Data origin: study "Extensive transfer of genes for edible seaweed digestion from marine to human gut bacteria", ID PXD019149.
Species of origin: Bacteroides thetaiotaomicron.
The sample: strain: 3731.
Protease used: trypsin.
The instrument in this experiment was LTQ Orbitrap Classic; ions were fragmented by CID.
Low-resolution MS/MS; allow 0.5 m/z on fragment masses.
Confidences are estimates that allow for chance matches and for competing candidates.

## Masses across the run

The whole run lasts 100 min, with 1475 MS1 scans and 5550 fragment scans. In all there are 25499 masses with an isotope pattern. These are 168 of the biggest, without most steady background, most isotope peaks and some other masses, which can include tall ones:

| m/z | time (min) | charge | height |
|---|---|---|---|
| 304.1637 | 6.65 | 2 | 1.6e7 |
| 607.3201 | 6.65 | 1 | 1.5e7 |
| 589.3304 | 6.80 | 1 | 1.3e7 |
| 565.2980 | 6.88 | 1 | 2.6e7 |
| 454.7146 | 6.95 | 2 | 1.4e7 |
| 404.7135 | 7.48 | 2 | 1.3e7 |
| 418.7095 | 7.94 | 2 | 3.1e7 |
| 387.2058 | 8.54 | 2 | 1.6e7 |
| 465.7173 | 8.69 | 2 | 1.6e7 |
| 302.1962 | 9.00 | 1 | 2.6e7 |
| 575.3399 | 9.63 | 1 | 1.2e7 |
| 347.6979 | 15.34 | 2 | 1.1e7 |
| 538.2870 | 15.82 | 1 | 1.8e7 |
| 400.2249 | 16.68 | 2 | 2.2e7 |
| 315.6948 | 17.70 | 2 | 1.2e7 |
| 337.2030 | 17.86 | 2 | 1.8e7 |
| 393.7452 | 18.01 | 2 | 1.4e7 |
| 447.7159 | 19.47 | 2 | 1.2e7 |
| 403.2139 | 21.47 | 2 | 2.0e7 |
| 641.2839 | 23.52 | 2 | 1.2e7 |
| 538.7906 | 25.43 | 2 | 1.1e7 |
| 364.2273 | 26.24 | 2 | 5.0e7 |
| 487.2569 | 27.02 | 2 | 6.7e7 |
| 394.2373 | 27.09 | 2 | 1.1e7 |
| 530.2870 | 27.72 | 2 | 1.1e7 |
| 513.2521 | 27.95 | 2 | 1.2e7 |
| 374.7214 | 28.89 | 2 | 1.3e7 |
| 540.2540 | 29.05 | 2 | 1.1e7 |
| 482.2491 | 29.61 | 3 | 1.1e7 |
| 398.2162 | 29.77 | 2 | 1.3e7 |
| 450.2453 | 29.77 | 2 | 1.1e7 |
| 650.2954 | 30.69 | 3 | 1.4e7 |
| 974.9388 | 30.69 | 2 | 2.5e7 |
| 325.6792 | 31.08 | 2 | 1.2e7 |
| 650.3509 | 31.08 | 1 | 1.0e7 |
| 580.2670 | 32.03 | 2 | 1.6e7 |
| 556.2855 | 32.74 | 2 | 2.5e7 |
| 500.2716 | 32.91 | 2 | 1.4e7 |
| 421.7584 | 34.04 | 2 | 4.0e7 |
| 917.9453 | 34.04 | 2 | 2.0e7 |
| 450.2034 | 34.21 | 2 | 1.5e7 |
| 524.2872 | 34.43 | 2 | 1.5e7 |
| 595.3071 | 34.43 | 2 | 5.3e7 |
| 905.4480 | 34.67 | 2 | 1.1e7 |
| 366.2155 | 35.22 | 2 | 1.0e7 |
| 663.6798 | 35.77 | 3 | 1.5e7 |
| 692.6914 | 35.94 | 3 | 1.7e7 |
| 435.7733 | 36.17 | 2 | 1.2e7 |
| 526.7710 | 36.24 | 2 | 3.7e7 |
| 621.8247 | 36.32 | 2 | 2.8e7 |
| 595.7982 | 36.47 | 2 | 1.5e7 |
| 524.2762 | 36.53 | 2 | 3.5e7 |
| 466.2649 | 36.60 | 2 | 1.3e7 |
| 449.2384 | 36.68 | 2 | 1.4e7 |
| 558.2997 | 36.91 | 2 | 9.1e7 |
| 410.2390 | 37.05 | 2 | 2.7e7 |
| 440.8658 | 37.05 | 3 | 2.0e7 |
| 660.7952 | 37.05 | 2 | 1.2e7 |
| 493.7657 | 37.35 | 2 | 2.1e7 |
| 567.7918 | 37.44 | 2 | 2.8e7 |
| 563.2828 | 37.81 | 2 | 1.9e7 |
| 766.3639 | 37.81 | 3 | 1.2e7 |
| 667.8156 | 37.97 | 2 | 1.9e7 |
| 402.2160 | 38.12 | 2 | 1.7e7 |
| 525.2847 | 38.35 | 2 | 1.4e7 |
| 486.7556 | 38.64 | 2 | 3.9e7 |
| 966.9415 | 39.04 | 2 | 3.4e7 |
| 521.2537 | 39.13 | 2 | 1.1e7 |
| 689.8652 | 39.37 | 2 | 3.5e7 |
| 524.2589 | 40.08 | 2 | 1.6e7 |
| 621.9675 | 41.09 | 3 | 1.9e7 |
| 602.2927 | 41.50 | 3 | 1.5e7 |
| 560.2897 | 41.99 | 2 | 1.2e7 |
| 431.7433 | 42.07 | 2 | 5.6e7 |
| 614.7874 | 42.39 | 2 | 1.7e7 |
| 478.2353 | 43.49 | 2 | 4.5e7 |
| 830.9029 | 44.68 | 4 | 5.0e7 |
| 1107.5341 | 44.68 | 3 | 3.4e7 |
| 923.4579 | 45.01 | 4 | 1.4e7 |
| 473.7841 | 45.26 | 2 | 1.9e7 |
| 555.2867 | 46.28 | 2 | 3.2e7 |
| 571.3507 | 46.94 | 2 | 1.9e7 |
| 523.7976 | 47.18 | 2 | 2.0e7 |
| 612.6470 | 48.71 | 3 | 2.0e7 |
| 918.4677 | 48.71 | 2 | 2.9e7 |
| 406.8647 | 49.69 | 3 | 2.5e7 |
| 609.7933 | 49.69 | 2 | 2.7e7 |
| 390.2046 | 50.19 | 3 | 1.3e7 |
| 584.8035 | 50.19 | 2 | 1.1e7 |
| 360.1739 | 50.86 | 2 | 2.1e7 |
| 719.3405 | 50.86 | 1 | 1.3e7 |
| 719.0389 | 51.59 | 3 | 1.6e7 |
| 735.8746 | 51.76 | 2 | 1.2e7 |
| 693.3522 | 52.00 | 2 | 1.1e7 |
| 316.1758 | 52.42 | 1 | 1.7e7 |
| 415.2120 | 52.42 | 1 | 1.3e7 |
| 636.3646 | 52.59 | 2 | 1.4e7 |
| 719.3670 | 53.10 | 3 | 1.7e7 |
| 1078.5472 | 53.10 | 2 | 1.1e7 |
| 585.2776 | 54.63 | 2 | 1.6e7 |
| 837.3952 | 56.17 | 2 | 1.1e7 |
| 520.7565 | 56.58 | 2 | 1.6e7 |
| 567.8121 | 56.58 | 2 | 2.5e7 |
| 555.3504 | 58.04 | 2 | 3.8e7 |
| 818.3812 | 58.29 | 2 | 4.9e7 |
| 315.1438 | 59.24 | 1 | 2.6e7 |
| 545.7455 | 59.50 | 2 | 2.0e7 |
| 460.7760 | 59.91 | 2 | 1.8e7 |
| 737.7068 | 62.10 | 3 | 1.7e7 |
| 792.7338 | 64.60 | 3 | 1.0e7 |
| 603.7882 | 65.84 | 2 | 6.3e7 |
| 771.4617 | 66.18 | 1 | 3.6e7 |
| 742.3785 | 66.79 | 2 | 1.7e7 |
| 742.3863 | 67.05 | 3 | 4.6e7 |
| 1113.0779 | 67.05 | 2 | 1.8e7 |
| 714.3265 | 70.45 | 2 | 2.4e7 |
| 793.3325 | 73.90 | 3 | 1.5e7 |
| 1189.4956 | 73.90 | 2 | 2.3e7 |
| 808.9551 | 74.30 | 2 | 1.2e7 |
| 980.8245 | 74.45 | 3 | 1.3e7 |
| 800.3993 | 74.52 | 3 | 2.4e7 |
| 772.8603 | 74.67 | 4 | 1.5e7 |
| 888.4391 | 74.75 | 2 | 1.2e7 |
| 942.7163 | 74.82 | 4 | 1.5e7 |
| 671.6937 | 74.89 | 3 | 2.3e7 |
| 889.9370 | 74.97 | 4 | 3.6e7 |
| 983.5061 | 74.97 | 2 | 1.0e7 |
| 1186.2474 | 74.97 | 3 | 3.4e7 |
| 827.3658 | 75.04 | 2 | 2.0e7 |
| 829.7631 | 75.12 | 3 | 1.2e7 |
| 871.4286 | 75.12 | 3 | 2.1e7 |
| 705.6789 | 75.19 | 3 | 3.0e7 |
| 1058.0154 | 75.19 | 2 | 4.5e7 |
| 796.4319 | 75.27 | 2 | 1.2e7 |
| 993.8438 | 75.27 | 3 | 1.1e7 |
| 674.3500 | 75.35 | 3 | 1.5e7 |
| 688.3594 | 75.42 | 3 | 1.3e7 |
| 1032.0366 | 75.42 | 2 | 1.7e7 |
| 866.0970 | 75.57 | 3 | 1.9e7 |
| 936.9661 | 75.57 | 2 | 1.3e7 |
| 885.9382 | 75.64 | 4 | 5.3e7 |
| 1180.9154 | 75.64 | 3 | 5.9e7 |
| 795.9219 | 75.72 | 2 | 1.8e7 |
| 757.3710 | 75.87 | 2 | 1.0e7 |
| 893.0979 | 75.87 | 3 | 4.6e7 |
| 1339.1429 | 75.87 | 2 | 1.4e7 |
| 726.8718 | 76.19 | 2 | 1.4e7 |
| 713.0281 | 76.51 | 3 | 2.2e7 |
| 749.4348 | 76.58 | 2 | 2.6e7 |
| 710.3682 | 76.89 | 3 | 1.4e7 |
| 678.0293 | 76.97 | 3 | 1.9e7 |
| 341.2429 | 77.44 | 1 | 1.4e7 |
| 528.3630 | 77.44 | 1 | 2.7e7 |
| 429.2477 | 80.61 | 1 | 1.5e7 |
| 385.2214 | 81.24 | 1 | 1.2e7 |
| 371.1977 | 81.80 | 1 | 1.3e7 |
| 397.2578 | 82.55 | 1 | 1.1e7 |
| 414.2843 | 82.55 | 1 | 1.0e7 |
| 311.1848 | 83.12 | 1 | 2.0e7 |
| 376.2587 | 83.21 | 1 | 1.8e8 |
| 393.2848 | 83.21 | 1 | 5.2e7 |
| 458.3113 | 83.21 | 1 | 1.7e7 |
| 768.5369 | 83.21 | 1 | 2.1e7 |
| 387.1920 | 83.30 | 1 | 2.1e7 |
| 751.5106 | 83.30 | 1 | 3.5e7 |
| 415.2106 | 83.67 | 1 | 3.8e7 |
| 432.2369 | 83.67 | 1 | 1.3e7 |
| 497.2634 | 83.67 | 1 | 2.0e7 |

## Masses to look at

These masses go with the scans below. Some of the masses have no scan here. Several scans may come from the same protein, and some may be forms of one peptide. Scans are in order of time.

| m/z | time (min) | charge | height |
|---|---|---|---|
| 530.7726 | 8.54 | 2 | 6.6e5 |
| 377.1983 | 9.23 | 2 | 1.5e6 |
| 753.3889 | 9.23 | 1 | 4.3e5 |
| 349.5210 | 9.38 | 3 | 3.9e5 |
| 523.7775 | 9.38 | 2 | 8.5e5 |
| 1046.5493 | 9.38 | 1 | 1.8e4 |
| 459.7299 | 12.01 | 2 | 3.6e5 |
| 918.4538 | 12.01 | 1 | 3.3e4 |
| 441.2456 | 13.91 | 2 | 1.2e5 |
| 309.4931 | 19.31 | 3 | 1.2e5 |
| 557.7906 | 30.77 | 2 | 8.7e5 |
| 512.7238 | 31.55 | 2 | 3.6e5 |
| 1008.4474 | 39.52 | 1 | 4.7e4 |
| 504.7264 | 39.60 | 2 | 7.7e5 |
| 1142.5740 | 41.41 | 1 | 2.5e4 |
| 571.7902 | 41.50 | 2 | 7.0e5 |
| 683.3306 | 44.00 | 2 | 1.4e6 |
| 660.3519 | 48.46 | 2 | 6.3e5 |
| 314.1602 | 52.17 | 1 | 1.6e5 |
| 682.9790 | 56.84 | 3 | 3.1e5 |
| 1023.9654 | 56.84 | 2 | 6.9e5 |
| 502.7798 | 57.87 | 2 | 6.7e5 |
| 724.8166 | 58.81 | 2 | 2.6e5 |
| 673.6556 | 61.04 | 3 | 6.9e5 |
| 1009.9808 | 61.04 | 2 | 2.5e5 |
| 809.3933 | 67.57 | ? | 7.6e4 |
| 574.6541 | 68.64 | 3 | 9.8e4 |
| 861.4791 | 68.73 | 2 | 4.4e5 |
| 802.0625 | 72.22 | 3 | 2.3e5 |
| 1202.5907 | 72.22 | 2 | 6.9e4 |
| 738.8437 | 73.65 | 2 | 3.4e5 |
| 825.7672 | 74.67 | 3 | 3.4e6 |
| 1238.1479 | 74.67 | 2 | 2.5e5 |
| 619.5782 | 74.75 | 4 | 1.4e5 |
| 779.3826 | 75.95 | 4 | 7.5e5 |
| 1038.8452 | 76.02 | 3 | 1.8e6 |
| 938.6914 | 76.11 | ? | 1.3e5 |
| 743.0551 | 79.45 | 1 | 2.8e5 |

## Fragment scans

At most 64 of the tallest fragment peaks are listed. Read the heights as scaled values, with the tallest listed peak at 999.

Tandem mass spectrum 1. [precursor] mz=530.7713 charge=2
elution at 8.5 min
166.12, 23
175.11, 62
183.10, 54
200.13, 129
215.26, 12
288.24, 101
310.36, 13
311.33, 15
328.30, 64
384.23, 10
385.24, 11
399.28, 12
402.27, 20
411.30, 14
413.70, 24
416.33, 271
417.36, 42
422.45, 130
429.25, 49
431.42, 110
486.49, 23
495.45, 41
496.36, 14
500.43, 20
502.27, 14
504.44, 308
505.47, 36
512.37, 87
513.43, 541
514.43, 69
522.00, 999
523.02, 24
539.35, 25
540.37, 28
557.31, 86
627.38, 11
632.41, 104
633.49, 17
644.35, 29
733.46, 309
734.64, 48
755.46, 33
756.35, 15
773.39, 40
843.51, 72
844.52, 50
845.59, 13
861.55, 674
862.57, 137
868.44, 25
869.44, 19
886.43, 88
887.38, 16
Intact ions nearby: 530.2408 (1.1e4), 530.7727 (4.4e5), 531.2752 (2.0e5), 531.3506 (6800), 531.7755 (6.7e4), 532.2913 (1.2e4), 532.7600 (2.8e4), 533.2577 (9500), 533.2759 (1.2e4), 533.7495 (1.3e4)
Fragment ions: 175.11 y1, 288.24 y2, 504.44 y4, 632.41 y5, 733.46 y6, 861.55 y7, 431.42 y7(2+), 495.45 y8(2+), 200.13 b2, 328.30 b3, 429.25 b4, 557.31 b5, 644.35 b6, 773.39 b7, 886.43 b8, 843.51 y7-18, 422.45 y7-18(2+), 183.10 b2-17, 411.30 b4-18, 539.35 b5-18, 540.37 b5-17, 755.46 b7-18, 868.44 b8-18, 522.00 precursor-18(2+), 505.47 y4 M+1, 633.49 y5 M+1, 734.64 y6 M+1, 862.57 y7 M+1, 887.38 b8 M+1
Proposed peptide: AQQTQSEIR
Confidence: 0.99
Protein: Small ribosomal subunit protein bS18 (rpsR, Q8A5S6)

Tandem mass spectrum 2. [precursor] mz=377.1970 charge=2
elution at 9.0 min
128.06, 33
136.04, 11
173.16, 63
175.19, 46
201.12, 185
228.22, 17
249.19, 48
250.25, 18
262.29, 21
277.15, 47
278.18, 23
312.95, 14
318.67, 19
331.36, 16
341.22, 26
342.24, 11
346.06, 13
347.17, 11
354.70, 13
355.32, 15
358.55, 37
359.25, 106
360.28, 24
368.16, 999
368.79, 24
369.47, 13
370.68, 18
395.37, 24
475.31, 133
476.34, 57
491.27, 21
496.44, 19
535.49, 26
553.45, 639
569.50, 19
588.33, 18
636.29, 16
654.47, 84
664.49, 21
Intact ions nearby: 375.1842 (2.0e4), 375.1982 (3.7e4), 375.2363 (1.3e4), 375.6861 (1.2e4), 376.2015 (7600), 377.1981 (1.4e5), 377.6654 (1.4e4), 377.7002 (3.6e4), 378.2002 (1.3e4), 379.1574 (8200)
Fragment ions: 175.19 y1, 395.37 y3, 553.45 y5, 654.47 y6, 201.12 b2, 359.25 b4, 535.49 y5-18, 341.22 b4-18, 173.16 a2, 368.16 precursor-18(2+), 360.28 b4 M+1
Proposed peptide: VTGTYGR
Confidence: 0.99
Protein: Nitrogen-fixing protein NifU (BatF92_14440, A0A0P0FRP9)

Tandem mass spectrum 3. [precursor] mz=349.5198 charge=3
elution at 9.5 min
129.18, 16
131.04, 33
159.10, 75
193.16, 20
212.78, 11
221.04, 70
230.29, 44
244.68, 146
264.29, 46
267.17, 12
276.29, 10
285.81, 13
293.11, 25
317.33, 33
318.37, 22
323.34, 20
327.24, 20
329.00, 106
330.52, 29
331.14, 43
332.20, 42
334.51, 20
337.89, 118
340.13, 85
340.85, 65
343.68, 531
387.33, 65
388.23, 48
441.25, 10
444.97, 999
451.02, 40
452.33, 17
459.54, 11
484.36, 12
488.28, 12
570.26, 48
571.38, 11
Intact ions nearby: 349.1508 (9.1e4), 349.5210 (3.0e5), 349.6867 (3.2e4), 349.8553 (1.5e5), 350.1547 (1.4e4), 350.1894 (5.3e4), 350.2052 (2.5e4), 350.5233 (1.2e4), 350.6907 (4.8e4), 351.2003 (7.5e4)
Fragment ions: 444.97 y8(2+), 159.10 b2, 451.02 b9(2+), 131.04 a2, 343.68 precursor-18(3+)
Proposed peptide: GTDANEALKK
Confidence: 0.98
Protein: Nitrogen-fixing protein NifU (BatF92_14440, A0A0P0FRP9)

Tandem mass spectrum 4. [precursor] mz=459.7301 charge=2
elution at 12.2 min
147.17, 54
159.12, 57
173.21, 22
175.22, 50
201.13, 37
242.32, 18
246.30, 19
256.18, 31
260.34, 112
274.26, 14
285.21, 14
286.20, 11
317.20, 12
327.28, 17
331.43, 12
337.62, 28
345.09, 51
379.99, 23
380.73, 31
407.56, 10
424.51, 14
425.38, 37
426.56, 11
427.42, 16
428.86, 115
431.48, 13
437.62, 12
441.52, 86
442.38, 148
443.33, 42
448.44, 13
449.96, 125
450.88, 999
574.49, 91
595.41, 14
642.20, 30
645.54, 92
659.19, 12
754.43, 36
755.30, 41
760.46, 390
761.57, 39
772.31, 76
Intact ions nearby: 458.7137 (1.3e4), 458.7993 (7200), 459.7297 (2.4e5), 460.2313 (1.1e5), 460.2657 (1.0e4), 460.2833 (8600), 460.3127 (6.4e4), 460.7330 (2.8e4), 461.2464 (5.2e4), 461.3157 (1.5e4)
Fragment ions: 147.17 y1, 260.34 y2, 574.49 y5, 645.54 y6, 760.46 y7, 380.73 y7(2+), 159.12 b2, 345.09 b4, 772.31 b8, 256.18 b3-18, 642.20 b7-17, 754.43 b8-18, 755.30 b8-17, 442.38 y4-18 or b5-17, 450.88 precursor-18(2+), 761.57 y7 M+1
Proposed peptide: GTDANEALK
Confidence: 0.99
Protein: Nitrogen-fixing protein NifU (BatF92_14440, A0A0P0FRP9)

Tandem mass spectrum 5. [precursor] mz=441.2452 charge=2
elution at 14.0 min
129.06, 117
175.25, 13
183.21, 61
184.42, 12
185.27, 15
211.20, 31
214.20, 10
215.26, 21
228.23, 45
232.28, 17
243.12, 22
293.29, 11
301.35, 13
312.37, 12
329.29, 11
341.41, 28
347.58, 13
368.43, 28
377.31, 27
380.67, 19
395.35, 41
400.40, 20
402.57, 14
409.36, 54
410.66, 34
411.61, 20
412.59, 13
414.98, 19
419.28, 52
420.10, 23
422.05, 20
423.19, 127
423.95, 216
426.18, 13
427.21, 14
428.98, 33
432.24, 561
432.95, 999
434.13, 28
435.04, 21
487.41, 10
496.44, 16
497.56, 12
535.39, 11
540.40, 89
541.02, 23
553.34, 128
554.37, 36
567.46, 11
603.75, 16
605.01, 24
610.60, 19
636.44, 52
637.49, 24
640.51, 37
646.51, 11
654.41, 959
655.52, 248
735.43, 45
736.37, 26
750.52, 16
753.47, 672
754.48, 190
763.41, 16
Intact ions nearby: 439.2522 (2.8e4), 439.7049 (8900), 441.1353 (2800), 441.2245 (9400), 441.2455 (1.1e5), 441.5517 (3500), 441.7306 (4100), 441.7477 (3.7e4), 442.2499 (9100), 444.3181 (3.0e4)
Compared with scan 2, this peptide measures about 128.10 Da heavier. The peaks in common include scan 2's y3, y5 and y6.
Fragment ions: 395.35 y3, 553.34 y5, 654.41 y6, 753.47 y7, 228.23 b2, 215.26 y2-17, 636.44 y6-18, 735.43 y7-18, 211.20 b2-17, 432.24 precursor-18(2+), 554.37 y5 M+1, 637.49 y6-18 M+1, 655.52 y6 M+1, 754.48 y7 M+1
Proposed peptide: KVTGTYGR
Confidence: 0.99
Protein: Nitrogen-fixing protein NifU (BatF92_14440, A0A0P0FRP9)

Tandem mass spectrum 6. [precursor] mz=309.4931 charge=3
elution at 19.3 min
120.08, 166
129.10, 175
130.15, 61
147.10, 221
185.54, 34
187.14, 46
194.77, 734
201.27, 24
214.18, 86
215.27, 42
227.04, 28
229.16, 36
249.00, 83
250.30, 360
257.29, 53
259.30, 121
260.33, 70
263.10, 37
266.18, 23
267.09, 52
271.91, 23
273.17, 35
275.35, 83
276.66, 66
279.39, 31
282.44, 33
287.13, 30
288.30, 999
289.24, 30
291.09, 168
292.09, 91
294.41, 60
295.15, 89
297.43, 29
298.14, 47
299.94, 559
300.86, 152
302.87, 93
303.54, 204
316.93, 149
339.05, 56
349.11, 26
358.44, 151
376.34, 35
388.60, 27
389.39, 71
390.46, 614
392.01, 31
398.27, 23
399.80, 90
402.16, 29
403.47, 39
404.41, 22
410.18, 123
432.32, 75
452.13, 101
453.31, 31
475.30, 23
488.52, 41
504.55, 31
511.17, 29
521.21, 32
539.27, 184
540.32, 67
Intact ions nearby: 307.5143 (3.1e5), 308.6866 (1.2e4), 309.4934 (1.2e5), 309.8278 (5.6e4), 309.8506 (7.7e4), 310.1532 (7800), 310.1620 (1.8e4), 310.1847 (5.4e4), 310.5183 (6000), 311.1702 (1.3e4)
Fragment ions: 147.10 y1, 275.35 y2, 194.77 y3(2+), 259.30 y4(2+), 316.93 y5(2+), 390.46 y6(2+), 295.15 b2, 410.18 b3, 539.27 b4, 129.10 y1-18, 250.30 y4-18(2+), 303.54 precursor-18(3+), 120.08 immonium F, 540.32 b4 M+1
Proposed peptide: FM(+15.99)DEIKK
Confidence: 0.98
Protein: Nitrogen-fixing protein NifU (BatF92_14440, A0A0P0FRP9)

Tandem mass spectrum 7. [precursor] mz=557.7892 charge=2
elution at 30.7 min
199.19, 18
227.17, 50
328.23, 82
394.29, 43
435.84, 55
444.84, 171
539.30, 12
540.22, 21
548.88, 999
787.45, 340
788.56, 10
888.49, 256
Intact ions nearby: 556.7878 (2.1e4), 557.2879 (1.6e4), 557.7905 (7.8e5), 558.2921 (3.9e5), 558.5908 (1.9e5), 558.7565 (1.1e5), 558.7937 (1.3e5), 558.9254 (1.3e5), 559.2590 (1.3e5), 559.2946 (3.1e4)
Fragment ions: 787.45 y7, 394.29 y7(2+), 888.49 y8, 444.84 y8(2+), 227.17 b2, 328.23 b3, 435.84 y8-18(2+), 199.19 a2, 548.88 precursor-18(2+), 788.56 y7 M+1
Proposed peptide: ILTPEEDAAR
Confidence: 0.60
Protein: TrkA family potassium uptake protein (K0H07_01770, A0AAW4YYW8), if the peptide is right

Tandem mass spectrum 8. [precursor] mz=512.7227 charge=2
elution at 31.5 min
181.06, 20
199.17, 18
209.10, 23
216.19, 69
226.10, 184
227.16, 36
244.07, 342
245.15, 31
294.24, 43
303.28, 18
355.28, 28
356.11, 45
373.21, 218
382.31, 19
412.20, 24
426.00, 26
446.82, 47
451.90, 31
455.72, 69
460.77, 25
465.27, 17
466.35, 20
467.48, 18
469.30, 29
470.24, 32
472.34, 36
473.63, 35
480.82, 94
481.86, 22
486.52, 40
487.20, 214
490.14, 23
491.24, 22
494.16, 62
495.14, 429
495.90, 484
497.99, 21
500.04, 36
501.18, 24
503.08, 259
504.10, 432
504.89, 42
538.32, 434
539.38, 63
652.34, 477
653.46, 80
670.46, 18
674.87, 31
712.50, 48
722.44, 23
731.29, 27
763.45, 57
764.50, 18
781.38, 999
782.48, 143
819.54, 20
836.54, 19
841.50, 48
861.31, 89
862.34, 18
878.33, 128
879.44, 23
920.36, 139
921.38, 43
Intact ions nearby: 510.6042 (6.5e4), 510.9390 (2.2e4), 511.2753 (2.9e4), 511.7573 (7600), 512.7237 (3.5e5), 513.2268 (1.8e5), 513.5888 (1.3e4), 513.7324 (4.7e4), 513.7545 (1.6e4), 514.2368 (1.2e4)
Fragment ions: 294.24 y2, 538.32 y4, 652.34 y5, 781.38 y6, 455.72 y7(2+), 244.07 b2, 373.21 b3, 487.20 b4, 731.29 b6, 878.33 b7, 763.45 y6-18, 226.10 b2-18, 355.28 b3-18, 356.11 b3-17, 470.24 b4-17, 861.31 b7-17, 216.19 a2, 504.10 precursor-18(2+), 539.38 y4 M+1, 653.46 y5 M+1, 764.50 y6-18 M+1, 782.48 y6 M+1, 862.34 b7-17 M+1, 879.44 b7 M+1
Proposed peptide: NEENPFM(+15.99)K
Confidence: 0.99
Protein: RepA protein (GAN75_27450, A0A6I0T2W6)

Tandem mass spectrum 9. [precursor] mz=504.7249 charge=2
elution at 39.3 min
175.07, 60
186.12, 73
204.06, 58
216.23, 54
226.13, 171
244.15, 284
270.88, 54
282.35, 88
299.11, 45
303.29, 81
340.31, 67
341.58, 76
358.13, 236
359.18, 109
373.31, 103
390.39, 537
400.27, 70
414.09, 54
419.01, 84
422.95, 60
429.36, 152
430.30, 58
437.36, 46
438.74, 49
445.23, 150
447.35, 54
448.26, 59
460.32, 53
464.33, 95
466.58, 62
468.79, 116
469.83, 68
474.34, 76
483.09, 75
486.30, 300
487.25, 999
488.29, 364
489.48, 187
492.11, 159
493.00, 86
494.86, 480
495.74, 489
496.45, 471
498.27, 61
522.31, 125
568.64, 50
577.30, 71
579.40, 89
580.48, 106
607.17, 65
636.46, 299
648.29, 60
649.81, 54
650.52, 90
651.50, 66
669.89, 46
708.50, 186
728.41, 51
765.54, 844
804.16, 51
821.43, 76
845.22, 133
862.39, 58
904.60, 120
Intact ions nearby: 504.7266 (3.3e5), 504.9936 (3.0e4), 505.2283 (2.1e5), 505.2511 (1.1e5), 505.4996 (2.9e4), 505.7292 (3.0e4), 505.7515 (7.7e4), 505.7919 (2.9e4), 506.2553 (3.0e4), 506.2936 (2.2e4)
Relative to scan 8, this peptide measures about 16.00 Da lighter. Recurring here: scan 8's b2, b3 and b4. Shifted by that mass: scan 8's b7 to 862.39, y4 to 522.31, y5 to 636.46, y6 to 765.54.
Fragment ions: 522.31 y4, 636.46 y5, 765.54 y6, 244.15 b2, 373.31 b3, 487.25 b4, 862.39 b7, 226.13 b2-18, 216.23 a2, 495.74 precursor-18(2+), 488.29 b4 M+1
Proposed peptide: NEENPFMK
Confidence: 0.95
Protein: RepA protein (GAN75_27450, A0A6I0T2W6)

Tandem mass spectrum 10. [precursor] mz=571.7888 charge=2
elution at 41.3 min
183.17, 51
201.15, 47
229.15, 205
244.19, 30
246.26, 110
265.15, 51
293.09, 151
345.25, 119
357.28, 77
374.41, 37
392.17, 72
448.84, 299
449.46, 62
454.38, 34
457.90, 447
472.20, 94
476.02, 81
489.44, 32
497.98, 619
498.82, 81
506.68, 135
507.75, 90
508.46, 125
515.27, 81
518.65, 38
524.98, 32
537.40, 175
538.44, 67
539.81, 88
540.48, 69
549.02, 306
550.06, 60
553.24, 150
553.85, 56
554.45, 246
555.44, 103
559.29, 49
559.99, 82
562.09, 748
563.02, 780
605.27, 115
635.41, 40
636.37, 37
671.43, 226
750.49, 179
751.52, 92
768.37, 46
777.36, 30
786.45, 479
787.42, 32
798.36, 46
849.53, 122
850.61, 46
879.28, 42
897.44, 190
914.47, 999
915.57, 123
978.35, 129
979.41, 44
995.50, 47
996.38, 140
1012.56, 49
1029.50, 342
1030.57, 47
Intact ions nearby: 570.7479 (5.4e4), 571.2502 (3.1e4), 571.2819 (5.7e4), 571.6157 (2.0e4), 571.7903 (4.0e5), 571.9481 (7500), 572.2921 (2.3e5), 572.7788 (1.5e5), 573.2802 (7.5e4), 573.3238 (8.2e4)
Fragment ions: 246.26 y2, 345.25 y3, 508.46 y4, 671.43 y5, 786.45 y6, 914.47 y7, 457.90 y7(2+), 1029.50 y8, 515.27 y8(2+), 229.15 b2, 357.28 b3, 472.20 b4, 635.41 b5, 798.36 b6, 897.44 b7, 996.38 b8, 768.37 y6-18, 448.84 y7-18(2+), 1012.56 y8-17, 201.15 a2, 563.02 precursor-18(2+), 787.42 y6 M+1, 915.57 y7 M+1, 1030.57 y8 M+1
Proposed peptide: IDQDYYVVK
Confidence: 0.99
Protein: TrkA family potassium uptake protein (K0H07_01770, A0AAW4YYW8)

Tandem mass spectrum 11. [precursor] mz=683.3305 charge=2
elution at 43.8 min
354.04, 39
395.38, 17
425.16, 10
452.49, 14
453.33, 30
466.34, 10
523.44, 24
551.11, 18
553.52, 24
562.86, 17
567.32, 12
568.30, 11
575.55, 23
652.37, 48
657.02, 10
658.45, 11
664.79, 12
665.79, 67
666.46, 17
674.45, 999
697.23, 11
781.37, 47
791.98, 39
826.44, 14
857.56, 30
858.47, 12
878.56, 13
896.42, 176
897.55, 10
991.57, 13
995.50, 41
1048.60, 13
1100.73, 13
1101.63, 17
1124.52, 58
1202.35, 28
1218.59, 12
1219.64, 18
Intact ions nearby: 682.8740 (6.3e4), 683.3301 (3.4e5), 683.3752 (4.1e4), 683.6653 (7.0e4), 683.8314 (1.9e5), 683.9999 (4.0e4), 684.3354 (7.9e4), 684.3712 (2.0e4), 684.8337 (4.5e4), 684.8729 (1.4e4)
Fragment ions: 523.44 y4, 652.37 y5, 781.37 y6, 896.42 y7, 995.50 y8, 1124.52 y9, 453.33 b4-17, 674.45 precursor-18(2+), 897.55 y7 M+1
Proposed peptide: QIEVDEEQFTK
Confidence: 0.99
Protein: RepA protein (GAN75_27450, A0A6I0T2W6)

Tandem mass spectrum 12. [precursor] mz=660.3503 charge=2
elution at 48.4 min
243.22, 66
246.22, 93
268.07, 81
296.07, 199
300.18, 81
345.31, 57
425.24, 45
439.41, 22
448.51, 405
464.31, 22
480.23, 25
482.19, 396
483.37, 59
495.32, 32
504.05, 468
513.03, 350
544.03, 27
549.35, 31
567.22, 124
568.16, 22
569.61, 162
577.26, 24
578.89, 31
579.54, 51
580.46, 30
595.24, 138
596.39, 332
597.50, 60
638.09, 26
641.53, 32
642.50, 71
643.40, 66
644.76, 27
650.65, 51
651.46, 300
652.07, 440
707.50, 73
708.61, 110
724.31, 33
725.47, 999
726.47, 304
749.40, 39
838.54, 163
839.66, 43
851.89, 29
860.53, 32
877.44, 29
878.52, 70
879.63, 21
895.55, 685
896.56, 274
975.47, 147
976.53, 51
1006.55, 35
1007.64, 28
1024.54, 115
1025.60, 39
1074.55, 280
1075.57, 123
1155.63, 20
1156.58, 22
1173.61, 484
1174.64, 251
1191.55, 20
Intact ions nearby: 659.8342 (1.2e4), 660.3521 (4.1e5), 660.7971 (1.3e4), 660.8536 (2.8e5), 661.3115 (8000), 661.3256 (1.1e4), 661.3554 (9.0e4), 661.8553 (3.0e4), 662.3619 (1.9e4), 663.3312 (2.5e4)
Fragment ions: 246.22 y2, 345.31 y3, 596.39 y5, 725.47 y6, 838.54 y7, 895.55 y8, 448.51 y8(2+), 1024.54 y9, 513.03 y9(2+), 569.61 y10(2+), 296.07 b3, 425.24 b4, 595.24 b6, 724.31 b7, 975.47 b9, 1074.55 b10, 1173.61 b11, 707.50 y6-18, 877.44 y8-18, 878.52 y8-17, 1006.55 y9-18, 577.26 b6-18, 1155.63 b11-18, 1156.58 b11-17, 268.07 a3, 482.19 b5 or y4, 651.46 precursor-18(2+), 597.50 y5 M+1, 726.47 y6 M+1, 839.66 y7 M+1, 879.63 y8-17 M+1, 896.56 y8 M+1, 976.53 b9 M+1, 1007.64 y9-18 M+1, 1025.60 y9 M+1, 1075.57 b10 M+1, 1174.64 b11 M+1
Proposed peptide: (-17.03)-QAIEGIENHVVK
Confidence: 0.99
Protein: RepA protein (GAN75_27450, A0A6I0T2W6)

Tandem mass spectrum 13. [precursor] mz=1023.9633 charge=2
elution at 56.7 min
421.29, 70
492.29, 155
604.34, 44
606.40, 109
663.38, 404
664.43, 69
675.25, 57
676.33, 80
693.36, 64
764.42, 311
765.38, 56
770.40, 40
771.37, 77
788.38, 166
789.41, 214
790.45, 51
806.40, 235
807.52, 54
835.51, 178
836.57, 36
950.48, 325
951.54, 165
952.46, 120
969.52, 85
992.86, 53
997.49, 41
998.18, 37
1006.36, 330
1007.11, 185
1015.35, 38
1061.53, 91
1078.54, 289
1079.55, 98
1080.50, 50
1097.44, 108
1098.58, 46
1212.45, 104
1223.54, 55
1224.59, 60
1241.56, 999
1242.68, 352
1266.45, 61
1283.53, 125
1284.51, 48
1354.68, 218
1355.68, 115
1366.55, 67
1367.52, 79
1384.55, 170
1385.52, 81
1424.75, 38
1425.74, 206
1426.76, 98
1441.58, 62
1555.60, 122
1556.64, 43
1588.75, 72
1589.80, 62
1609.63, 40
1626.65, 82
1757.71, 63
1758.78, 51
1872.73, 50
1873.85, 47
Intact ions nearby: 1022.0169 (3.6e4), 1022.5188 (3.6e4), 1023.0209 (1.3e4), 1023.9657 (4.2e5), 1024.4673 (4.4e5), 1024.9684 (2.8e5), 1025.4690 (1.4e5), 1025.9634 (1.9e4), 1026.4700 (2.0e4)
Fragment ions: 421.29 y3, 492.29 y4, 606.40 y5, 663.38 y6, 764.42 y7, 835.51 y8, 950.48 y9, 1078.54 y10, 1241.56 y11, 1354.68 y12, 1425.74 y13, 1588.75 y14, 693.36 b7, 806.40 b8, 969.52 b9, 1283.53 b12, 1441.58 b14, 1757.71 b17, 1872.73 b18, 1061.53 y10-17, 1223.54 y11-18, 1224.59 y11-17, 604.34 b6-18, 675.25 b7-18, 676.33 b7-17, 788.38 b8-18, 789.41 b8-17, 1424.75 b14-17, 664.43 y6 M+1, 765.38 y7 M+1, 790.45 b8-17 M+1, 807.52 b8 M+1, 836.57 y8 M+1, 1242.68 y11 M+1, 1284.51 b12 M+1, 1355.68 y12 M+1, 1426.76 y13 M+1, 1589.80 y14 M+1, 1758.78 b17 M+1, 1873.85 b18 M+1
Proposed peptide: GLNSSYAIYQDATGNAMDR
Confidence: 0.99
Protein: Ketol-acid reductoisomerase (ilvC, A0A0P0FK32)

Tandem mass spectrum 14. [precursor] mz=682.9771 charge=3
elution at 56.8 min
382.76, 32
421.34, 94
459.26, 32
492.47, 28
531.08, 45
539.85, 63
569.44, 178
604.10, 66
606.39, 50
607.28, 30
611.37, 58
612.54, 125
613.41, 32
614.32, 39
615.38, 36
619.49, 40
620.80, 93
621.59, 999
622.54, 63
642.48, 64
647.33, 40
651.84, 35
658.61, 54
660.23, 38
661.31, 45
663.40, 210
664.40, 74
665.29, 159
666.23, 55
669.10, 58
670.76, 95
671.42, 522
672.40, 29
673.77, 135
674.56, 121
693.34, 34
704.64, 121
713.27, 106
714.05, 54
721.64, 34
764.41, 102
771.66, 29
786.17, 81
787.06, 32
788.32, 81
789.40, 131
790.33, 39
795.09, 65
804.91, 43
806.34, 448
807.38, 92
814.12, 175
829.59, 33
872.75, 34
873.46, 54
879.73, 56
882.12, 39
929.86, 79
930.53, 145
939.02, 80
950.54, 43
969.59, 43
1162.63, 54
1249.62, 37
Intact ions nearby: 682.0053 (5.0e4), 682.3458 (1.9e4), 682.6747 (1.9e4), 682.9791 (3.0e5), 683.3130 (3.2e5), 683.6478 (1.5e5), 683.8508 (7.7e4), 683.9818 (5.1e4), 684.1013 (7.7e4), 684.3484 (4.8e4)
Same neutral mass as scan 13, in a different charge state and at about the same time. Recurring here: that scan's b8, b9, y3, y4, y5, y6, y7 and y9.
Fragment ions: 421.34 y3, 492.47 y4, 606.39 y5, 663.40 y6, 764.41 y7, 950.54 y9, 539.85 y10(2+), 621.59 y11(2+), 713.27 y13(2+), 795.09 y14(2+), 882.12 y16(2+), 939.02 y17(2+), 459.26 b5, 693.34 b7, 806.34 b8, 969.59 b9, 642.48 b12(2+), 814.12 b16(2+), 612.54 y11-18(2+), 704.64 y13-18(2+), 786.17 y14-18(2+), 789.40 b8-17, 664.40 y6 M+1, 790.33 b8-17 M+1, 807.38 b8 M+1
Proposed peptide: GLNSSYAIYQDATGNAMDR
Confidence: 0.99
Protein: Ketol-acid reductoisomerase (ilvC, A0A0P0FK32)

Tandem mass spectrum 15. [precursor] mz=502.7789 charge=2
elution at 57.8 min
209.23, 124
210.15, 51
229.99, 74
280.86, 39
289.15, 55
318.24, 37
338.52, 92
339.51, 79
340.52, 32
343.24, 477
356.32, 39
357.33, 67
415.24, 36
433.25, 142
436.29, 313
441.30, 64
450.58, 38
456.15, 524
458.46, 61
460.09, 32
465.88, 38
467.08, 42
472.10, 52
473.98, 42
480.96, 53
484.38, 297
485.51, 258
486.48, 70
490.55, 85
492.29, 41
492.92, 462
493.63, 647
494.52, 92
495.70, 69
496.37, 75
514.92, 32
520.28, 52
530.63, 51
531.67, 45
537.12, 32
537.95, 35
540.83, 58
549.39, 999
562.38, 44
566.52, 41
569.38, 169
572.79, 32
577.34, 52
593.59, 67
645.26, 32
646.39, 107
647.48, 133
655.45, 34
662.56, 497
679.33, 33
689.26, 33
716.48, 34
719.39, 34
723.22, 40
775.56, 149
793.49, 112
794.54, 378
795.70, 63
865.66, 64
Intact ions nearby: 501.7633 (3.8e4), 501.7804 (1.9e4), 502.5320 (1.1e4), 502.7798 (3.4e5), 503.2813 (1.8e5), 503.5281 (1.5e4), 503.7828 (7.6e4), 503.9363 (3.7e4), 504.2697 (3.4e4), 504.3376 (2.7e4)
Fragment ions: 289.15 y2, 436.29 y3, 549.39 y4, 662.56 y5, 775.56 y6, 343.24 b3, 569.38 b5, 716.48 b6, 493.63 precursor-18(2+)
Proposed peptide: NDLIIFNR
Confidence: 0.99
Protein: RepA protein (GAN75_27450, A0A6I0T2W6)

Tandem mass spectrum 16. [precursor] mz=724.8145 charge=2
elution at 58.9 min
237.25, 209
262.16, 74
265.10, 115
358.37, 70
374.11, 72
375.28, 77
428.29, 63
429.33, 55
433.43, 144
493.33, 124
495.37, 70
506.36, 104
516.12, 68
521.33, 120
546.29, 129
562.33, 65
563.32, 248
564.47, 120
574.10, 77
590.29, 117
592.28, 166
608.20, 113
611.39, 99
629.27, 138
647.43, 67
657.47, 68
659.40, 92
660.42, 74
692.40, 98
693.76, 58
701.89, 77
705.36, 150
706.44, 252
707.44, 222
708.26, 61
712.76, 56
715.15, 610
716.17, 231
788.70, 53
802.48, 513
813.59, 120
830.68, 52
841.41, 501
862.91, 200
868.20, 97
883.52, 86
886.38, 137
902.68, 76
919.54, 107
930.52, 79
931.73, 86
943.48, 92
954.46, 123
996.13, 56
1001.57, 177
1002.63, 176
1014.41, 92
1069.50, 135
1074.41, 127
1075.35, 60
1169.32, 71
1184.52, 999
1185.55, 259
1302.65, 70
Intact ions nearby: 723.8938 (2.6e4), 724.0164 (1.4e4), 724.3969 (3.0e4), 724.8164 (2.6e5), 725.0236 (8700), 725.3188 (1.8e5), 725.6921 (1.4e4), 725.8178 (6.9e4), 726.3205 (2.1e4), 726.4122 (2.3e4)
Fragment ions: 262.16 y2, 375.28 y3, 506.36 y4, 563.32 y5, 841.41 y7, 954.46 y8, 1069.50 y9, 1184.52 y10, 265.10 b2, 495.37 b4, 608.20 b5, 886.38 b7, 943.48 b8, 1074.41 b9, 1302.65 b11, 546.29 y5-17, 590.29 b5-18, 705.36 b6-18, 237.25 a2, 564.47 y5 M+1, 1075.35 b9 M+1, 1185.55 y10 M+1
Proposed peptide: TYDDLDYGMLDK
Confidence: 0.99
Protein: Enoyl-[acyl-carrier-protein] reductase [NADH] (fabI, A0A0P0EVM1)

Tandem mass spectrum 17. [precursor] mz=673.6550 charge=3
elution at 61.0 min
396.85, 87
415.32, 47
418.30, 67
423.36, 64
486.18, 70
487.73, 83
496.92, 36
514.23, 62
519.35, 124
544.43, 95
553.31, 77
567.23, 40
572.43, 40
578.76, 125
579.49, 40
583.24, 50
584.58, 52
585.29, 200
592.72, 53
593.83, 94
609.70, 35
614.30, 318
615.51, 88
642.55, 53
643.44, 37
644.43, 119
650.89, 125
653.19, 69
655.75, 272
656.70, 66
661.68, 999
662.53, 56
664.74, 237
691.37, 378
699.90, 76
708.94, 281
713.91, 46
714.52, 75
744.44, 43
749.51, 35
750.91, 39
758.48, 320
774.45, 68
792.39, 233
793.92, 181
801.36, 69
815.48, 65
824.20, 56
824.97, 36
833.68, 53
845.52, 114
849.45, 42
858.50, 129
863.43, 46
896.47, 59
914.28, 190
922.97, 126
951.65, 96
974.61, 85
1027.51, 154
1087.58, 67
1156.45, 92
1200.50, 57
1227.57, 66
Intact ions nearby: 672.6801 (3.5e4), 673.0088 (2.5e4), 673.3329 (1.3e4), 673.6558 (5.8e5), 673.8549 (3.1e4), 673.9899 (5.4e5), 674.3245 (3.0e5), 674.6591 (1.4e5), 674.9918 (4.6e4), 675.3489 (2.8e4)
Fragment ions: 418.30 y3, 519.35 y4, 691.37 y6, 792.39 y7, 396.85 y7(2+), 863.43 y8, 496.92 y9(2+), 553.31 y10(2+), 415.32 b4, 486.18 b5, 585.29 b6, 714.52 b7, 815.48 b8, 1027.51 b10, 514.23 b10(2+), 1156.45 b11, 578.76 b11(2+), 1227.57 b12, 614.30 b12(2+), 664.74 b13(2+), 750.91 b15(2+), 801.36 b16(2+), 845.52 y8-18, 487.73 y9-18(2+), 544.43 y10-18(2+), 593.83 y11-18(2+), 644.43 y12-18(2+), 708.94 y13-18(2+), 758.48 y14-18(2+), 793.92 y15-18(2+), 951.65 y18-18(2+), 567.23 b6-18, 896.47 b9-18, 655.75 b13-18(2+), 858.50 b17(2+) or y16-18(2+), 914.28 b9 or b18-18(2+), 922.97 b18(2+) or y17-18(2+)
Proposed peptide: VGEEAVETVIEATN(+0.98)GTNER
Confidence: 0.95
Protein: Histidine biosynthesis bifunctional protein HisIE (hisI, Q8A7Z7)

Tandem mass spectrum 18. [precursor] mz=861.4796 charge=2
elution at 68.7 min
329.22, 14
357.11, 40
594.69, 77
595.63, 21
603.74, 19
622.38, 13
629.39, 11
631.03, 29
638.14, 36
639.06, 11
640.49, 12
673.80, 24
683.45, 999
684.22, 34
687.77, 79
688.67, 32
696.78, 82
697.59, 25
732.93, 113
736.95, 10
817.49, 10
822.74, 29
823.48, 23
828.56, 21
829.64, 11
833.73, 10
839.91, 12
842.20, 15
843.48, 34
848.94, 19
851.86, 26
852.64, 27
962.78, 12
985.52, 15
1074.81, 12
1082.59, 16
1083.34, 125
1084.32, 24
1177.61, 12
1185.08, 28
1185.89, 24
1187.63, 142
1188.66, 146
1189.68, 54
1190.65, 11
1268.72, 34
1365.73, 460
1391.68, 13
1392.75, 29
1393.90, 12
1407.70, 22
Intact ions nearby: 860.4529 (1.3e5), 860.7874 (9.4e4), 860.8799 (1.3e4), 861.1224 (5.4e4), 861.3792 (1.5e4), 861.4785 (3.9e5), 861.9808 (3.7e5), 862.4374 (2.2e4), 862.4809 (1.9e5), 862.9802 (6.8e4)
Fragment ions: 1268.72 y12, 1365.73 y13, 683.45 y13(2+), 732.93 y14(2+), 357.11 b4, 1177.61 b12, 1407.70 b14, 852.64 precursor-18(2+)
Proposed peptide: TGVVPPADIDVIMVAPK
Confidence: 0.90
Protein: Ketol-acid reductoisomerase (ilvC, A0A0P0FK32)

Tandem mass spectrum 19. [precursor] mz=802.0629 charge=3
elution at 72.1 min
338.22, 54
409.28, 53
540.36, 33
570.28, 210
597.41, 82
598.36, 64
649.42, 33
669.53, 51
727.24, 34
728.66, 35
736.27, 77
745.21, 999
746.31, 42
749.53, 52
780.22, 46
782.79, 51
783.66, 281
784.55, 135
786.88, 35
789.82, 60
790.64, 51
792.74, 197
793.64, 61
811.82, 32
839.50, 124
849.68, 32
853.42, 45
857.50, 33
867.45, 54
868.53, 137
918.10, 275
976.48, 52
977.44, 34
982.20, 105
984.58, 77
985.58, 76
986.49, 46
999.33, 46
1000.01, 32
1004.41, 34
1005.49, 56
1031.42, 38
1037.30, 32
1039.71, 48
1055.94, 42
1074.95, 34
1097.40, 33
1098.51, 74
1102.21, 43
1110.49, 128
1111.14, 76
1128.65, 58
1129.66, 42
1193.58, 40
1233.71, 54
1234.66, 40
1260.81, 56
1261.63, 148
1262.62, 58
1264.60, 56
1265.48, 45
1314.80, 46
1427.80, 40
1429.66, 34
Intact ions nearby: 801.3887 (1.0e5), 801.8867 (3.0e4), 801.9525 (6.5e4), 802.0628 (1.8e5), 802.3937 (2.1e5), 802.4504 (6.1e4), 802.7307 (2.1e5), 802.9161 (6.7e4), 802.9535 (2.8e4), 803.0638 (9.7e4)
Fragment ions: 570.28 y4, 669.53 y5, 839.50 y7, 982.20 y17(2+), 1039.71 y18(2+), 1074.95 y19(2+), 1110.49 y20(2+), 1031.42 b10, 783.66 b15(2+), 811.82 b16(2+), 868.53 b17(2+), 918.10 b18(2+)
Proposed peptide: AIAADPEYAEAYSNVGLVYLM(+15.99)K
Confidence: 0.90
Protein: Tetratricopeptide repeat protein (K0H07_09250, A0AAW4Z691)

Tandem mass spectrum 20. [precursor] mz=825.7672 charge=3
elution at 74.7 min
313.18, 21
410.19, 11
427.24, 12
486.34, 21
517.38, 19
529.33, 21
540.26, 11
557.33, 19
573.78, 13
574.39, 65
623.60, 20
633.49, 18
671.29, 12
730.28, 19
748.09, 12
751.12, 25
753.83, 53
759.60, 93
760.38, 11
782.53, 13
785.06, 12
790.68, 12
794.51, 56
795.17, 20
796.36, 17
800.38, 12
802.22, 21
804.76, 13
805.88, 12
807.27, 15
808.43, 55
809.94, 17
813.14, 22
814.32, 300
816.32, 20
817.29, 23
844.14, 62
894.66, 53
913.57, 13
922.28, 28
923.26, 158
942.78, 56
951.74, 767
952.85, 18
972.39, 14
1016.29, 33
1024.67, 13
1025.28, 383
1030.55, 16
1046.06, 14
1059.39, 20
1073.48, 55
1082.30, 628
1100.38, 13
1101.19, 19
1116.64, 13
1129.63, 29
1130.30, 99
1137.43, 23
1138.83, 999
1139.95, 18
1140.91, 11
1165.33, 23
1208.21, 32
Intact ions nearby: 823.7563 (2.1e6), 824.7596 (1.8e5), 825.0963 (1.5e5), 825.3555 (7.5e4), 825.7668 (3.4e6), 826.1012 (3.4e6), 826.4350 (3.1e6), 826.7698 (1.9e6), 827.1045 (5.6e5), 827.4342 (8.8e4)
Fragment ions: 486.34 y4, 623.60 y10(2+), 794.51 y13(2+), 844.14 y14(2+), 894.66 y15(2+), 923.26 y16(2+), 951.74 y17(2+), 1025.28 y18(2+), 1082.30 y19(2+), 1138.83 y20(2+), 759.60 y20(3+), 802.22 y21(3+), 313.18 b3, 574.39 b5, 922.28 b17(2+), 1165.33 b21(2+)
Proposed peptide: AQLNFGGTVENVVIRDEFPLEK
Confidence: 0.99
Protein: Ketol-acid reductoisomerase (ilvC, A0A0P0FK32)

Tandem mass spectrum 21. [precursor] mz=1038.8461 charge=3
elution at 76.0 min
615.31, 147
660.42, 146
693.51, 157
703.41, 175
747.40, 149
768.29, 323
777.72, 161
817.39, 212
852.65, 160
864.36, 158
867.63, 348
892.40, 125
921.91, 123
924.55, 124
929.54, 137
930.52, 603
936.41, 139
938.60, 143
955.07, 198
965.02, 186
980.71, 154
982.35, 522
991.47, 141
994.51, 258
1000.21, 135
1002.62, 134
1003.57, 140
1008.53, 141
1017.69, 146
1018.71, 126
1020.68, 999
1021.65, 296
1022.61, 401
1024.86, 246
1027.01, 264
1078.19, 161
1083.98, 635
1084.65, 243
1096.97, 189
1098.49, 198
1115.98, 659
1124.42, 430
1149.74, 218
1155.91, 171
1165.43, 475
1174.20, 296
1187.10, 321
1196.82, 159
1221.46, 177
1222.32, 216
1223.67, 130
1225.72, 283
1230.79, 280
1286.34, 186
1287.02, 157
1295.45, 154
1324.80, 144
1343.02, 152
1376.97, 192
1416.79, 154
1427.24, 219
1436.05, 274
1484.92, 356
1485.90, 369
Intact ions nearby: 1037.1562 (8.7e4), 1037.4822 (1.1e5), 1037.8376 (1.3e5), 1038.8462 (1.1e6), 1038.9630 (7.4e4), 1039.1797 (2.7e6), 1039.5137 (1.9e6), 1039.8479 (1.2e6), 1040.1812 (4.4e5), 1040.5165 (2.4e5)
Fragment ions: 703.41 y6, 817.39 y7, 930.52 y8, 852.65 y15(2+), 1124.42 y20(2+), 1174.20 y21(2+), 1230.79 y22(2+), 1295.45 y23(2+), 768.29 b7, 867.63 b8, 1225.72 b11, 1149.74 b21(2+), 1484.92 b27(2+), 1376.97 b25-18(2+)
Proposed peptide: VAELLEIVDDQADIEESTTILNEDNTPK
Confidence: 0.90
Protein: Energy transducer TonB (BatF92_33610, A0A0P0FC61)

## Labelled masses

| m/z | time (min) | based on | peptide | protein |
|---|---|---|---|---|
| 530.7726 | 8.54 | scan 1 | AQQTQSEIR | rpsR |
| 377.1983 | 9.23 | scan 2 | VTGTYGR | Nitrogen-fixing protein NifU (A0A0P0FRP9) |
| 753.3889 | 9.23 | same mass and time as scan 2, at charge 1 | VTGTYGR | Nitrogen-fixing protein NifU (A0A0P0FRP9) |
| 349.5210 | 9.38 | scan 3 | GTDANEALKK | Nitrogen-fixing protein NifU (A0A0P0FRP9) |
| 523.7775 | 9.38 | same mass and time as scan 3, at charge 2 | GTDANEALKK | Nitrogen-fixing protein NifU (A0A0P0FRP9) |
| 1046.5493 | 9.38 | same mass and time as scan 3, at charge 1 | GTDANEALKK | Nitrogen-fixing protein NifU (A0A0P0FRP9) |
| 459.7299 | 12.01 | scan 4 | GTDANEALK | Nitrogen-fixing protein NifU (A0A0P0FRP9) |
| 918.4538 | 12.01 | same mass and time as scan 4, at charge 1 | GTDANEALK | Nitrogen-fixing protein NifU (A0A0P0FRP9) |
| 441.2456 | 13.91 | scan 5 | KVTGTYGR | Nitrogen-fixing protein NifU (A0A0P0FRP9) |
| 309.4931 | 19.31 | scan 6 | FM(+15.99)DEIKK | Nitrogen-fixing protein NifU (A0A0P0FRP9) |
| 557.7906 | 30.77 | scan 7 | ILTPEEDAAR (uncertain) | TrkA family potassium uptake protein (A0AAW4YYW8), if the peptide is right |
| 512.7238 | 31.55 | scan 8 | NEENPFM(+15.99)K | RepA protein (A0A6I0T2W6) |
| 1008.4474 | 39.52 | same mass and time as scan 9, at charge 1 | NEENPFMK | RepA protein (A0A6I0T2W6) |
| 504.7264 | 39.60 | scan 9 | NEENPFMK | RepA protein (A0A6I0T2W6) |
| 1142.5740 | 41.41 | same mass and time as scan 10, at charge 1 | IDQDYYVVK | TrkA family potassium uptake protein (A0AAW4YYW8) |
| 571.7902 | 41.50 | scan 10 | IDQDYYVVK | TrkA family potassium uptake protein (A0AAW4YYW8) |
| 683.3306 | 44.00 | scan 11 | QIEVDEEQFTK | RepA protein (A0A6I0T2W6) |
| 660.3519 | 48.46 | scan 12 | (-17.03)-QAIEGIENHVVK | RepA protein (A0A6I0T2W6) |
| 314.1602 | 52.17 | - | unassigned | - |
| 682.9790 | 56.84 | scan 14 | GLNSSYAIYQDATGNAMDR | ilvC |
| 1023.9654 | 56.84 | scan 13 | GLNSSYAIYQDATGNAMDR | ilvC |
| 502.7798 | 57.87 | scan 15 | NDLIIFNR | RepA protein (A0A6I0T2W6) |
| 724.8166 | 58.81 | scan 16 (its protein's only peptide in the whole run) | TYDDLDYGMLDK | fabI (rests on one peptide) |
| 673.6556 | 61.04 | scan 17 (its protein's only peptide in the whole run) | VGEEAVETVIEATN(+0.98)GTNER | hisI (rests on one peptide) |
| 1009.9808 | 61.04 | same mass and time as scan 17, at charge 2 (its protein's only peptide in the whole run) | VGEEAVETVIEATN(+0.98)GTNER | hisI (rests on one peptide) |
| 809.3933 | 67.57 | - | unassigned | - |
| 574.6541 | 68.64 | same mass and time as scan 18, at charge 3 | TGVVPPADIDVIMVAPK | ilvC |
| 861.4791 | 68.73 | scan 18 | TGVVPPADIDVIMVAPK | ilvC |
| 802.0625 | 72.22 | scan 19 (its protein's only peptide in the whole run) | AIAADPEYAEAYSNVGLVYLM(+15.99)K | Tetratricopeptide repeat protein (A0AAW4Z691) (rests on one peptide) |
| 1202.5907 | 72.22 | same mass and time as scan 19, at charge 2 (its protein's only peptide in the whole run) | AIAADPEYAEAYSNVGLVYLM(+15.99)K | Tetratricopeptide repeat protein (A0AAW4Z691) (rests on one peptide) |
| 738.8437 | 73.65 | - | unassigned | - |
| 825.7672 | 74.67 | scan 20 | AQLNFGGTVENVVIRDEFPLEK | ilvC |
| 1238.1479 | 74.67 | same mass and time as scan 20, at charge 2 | AQLNFGGTVENVVIRDEFPLEK | ilvC |
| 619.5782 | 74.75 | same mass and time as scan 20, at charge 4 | AQLNFGGTVENVVIRDEFPLEK | ilvC |
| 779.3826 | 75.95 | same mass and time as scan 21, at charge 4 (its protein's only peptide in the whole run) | VAELLEIVDDQADIEESTTILNEDNTPK | Energy transducer TonB (A0A0P0FC61) (rests on one peptide) |
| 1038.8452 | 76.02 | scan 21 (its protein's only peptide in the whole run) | VAELLEIVDDQADIEESTTILNEDNTPK | Energy transducer TonB (A0A0P0FC61) (rests on one peptide) |
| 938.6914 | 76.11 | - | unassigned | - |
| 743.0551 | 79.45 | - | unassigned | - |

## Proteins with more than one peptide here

- Scans 2, 3, 4, 5 and 6: 5 peptides of Nitrogen-fixing protein NifU (BatF92_14440, A0A0P0FRP9). These scans cover residues 194-217 of its 233 residues.
- Scans 8, 9, 11, 12 and 15: 4 peptides of RepA protein (GAN75_27450, A0A6I0T2W6). These scans cover residues 15-34, 66-76 and 107-114 of its 196 residues.
- Scans 13, 14, 18 and 20: 3 peptides of Ketol-acid reductoisomerase (ilvC, A0A0P0FK32). These scans cover residues 2-23, 133-149 and 164-182 of its 347 residues.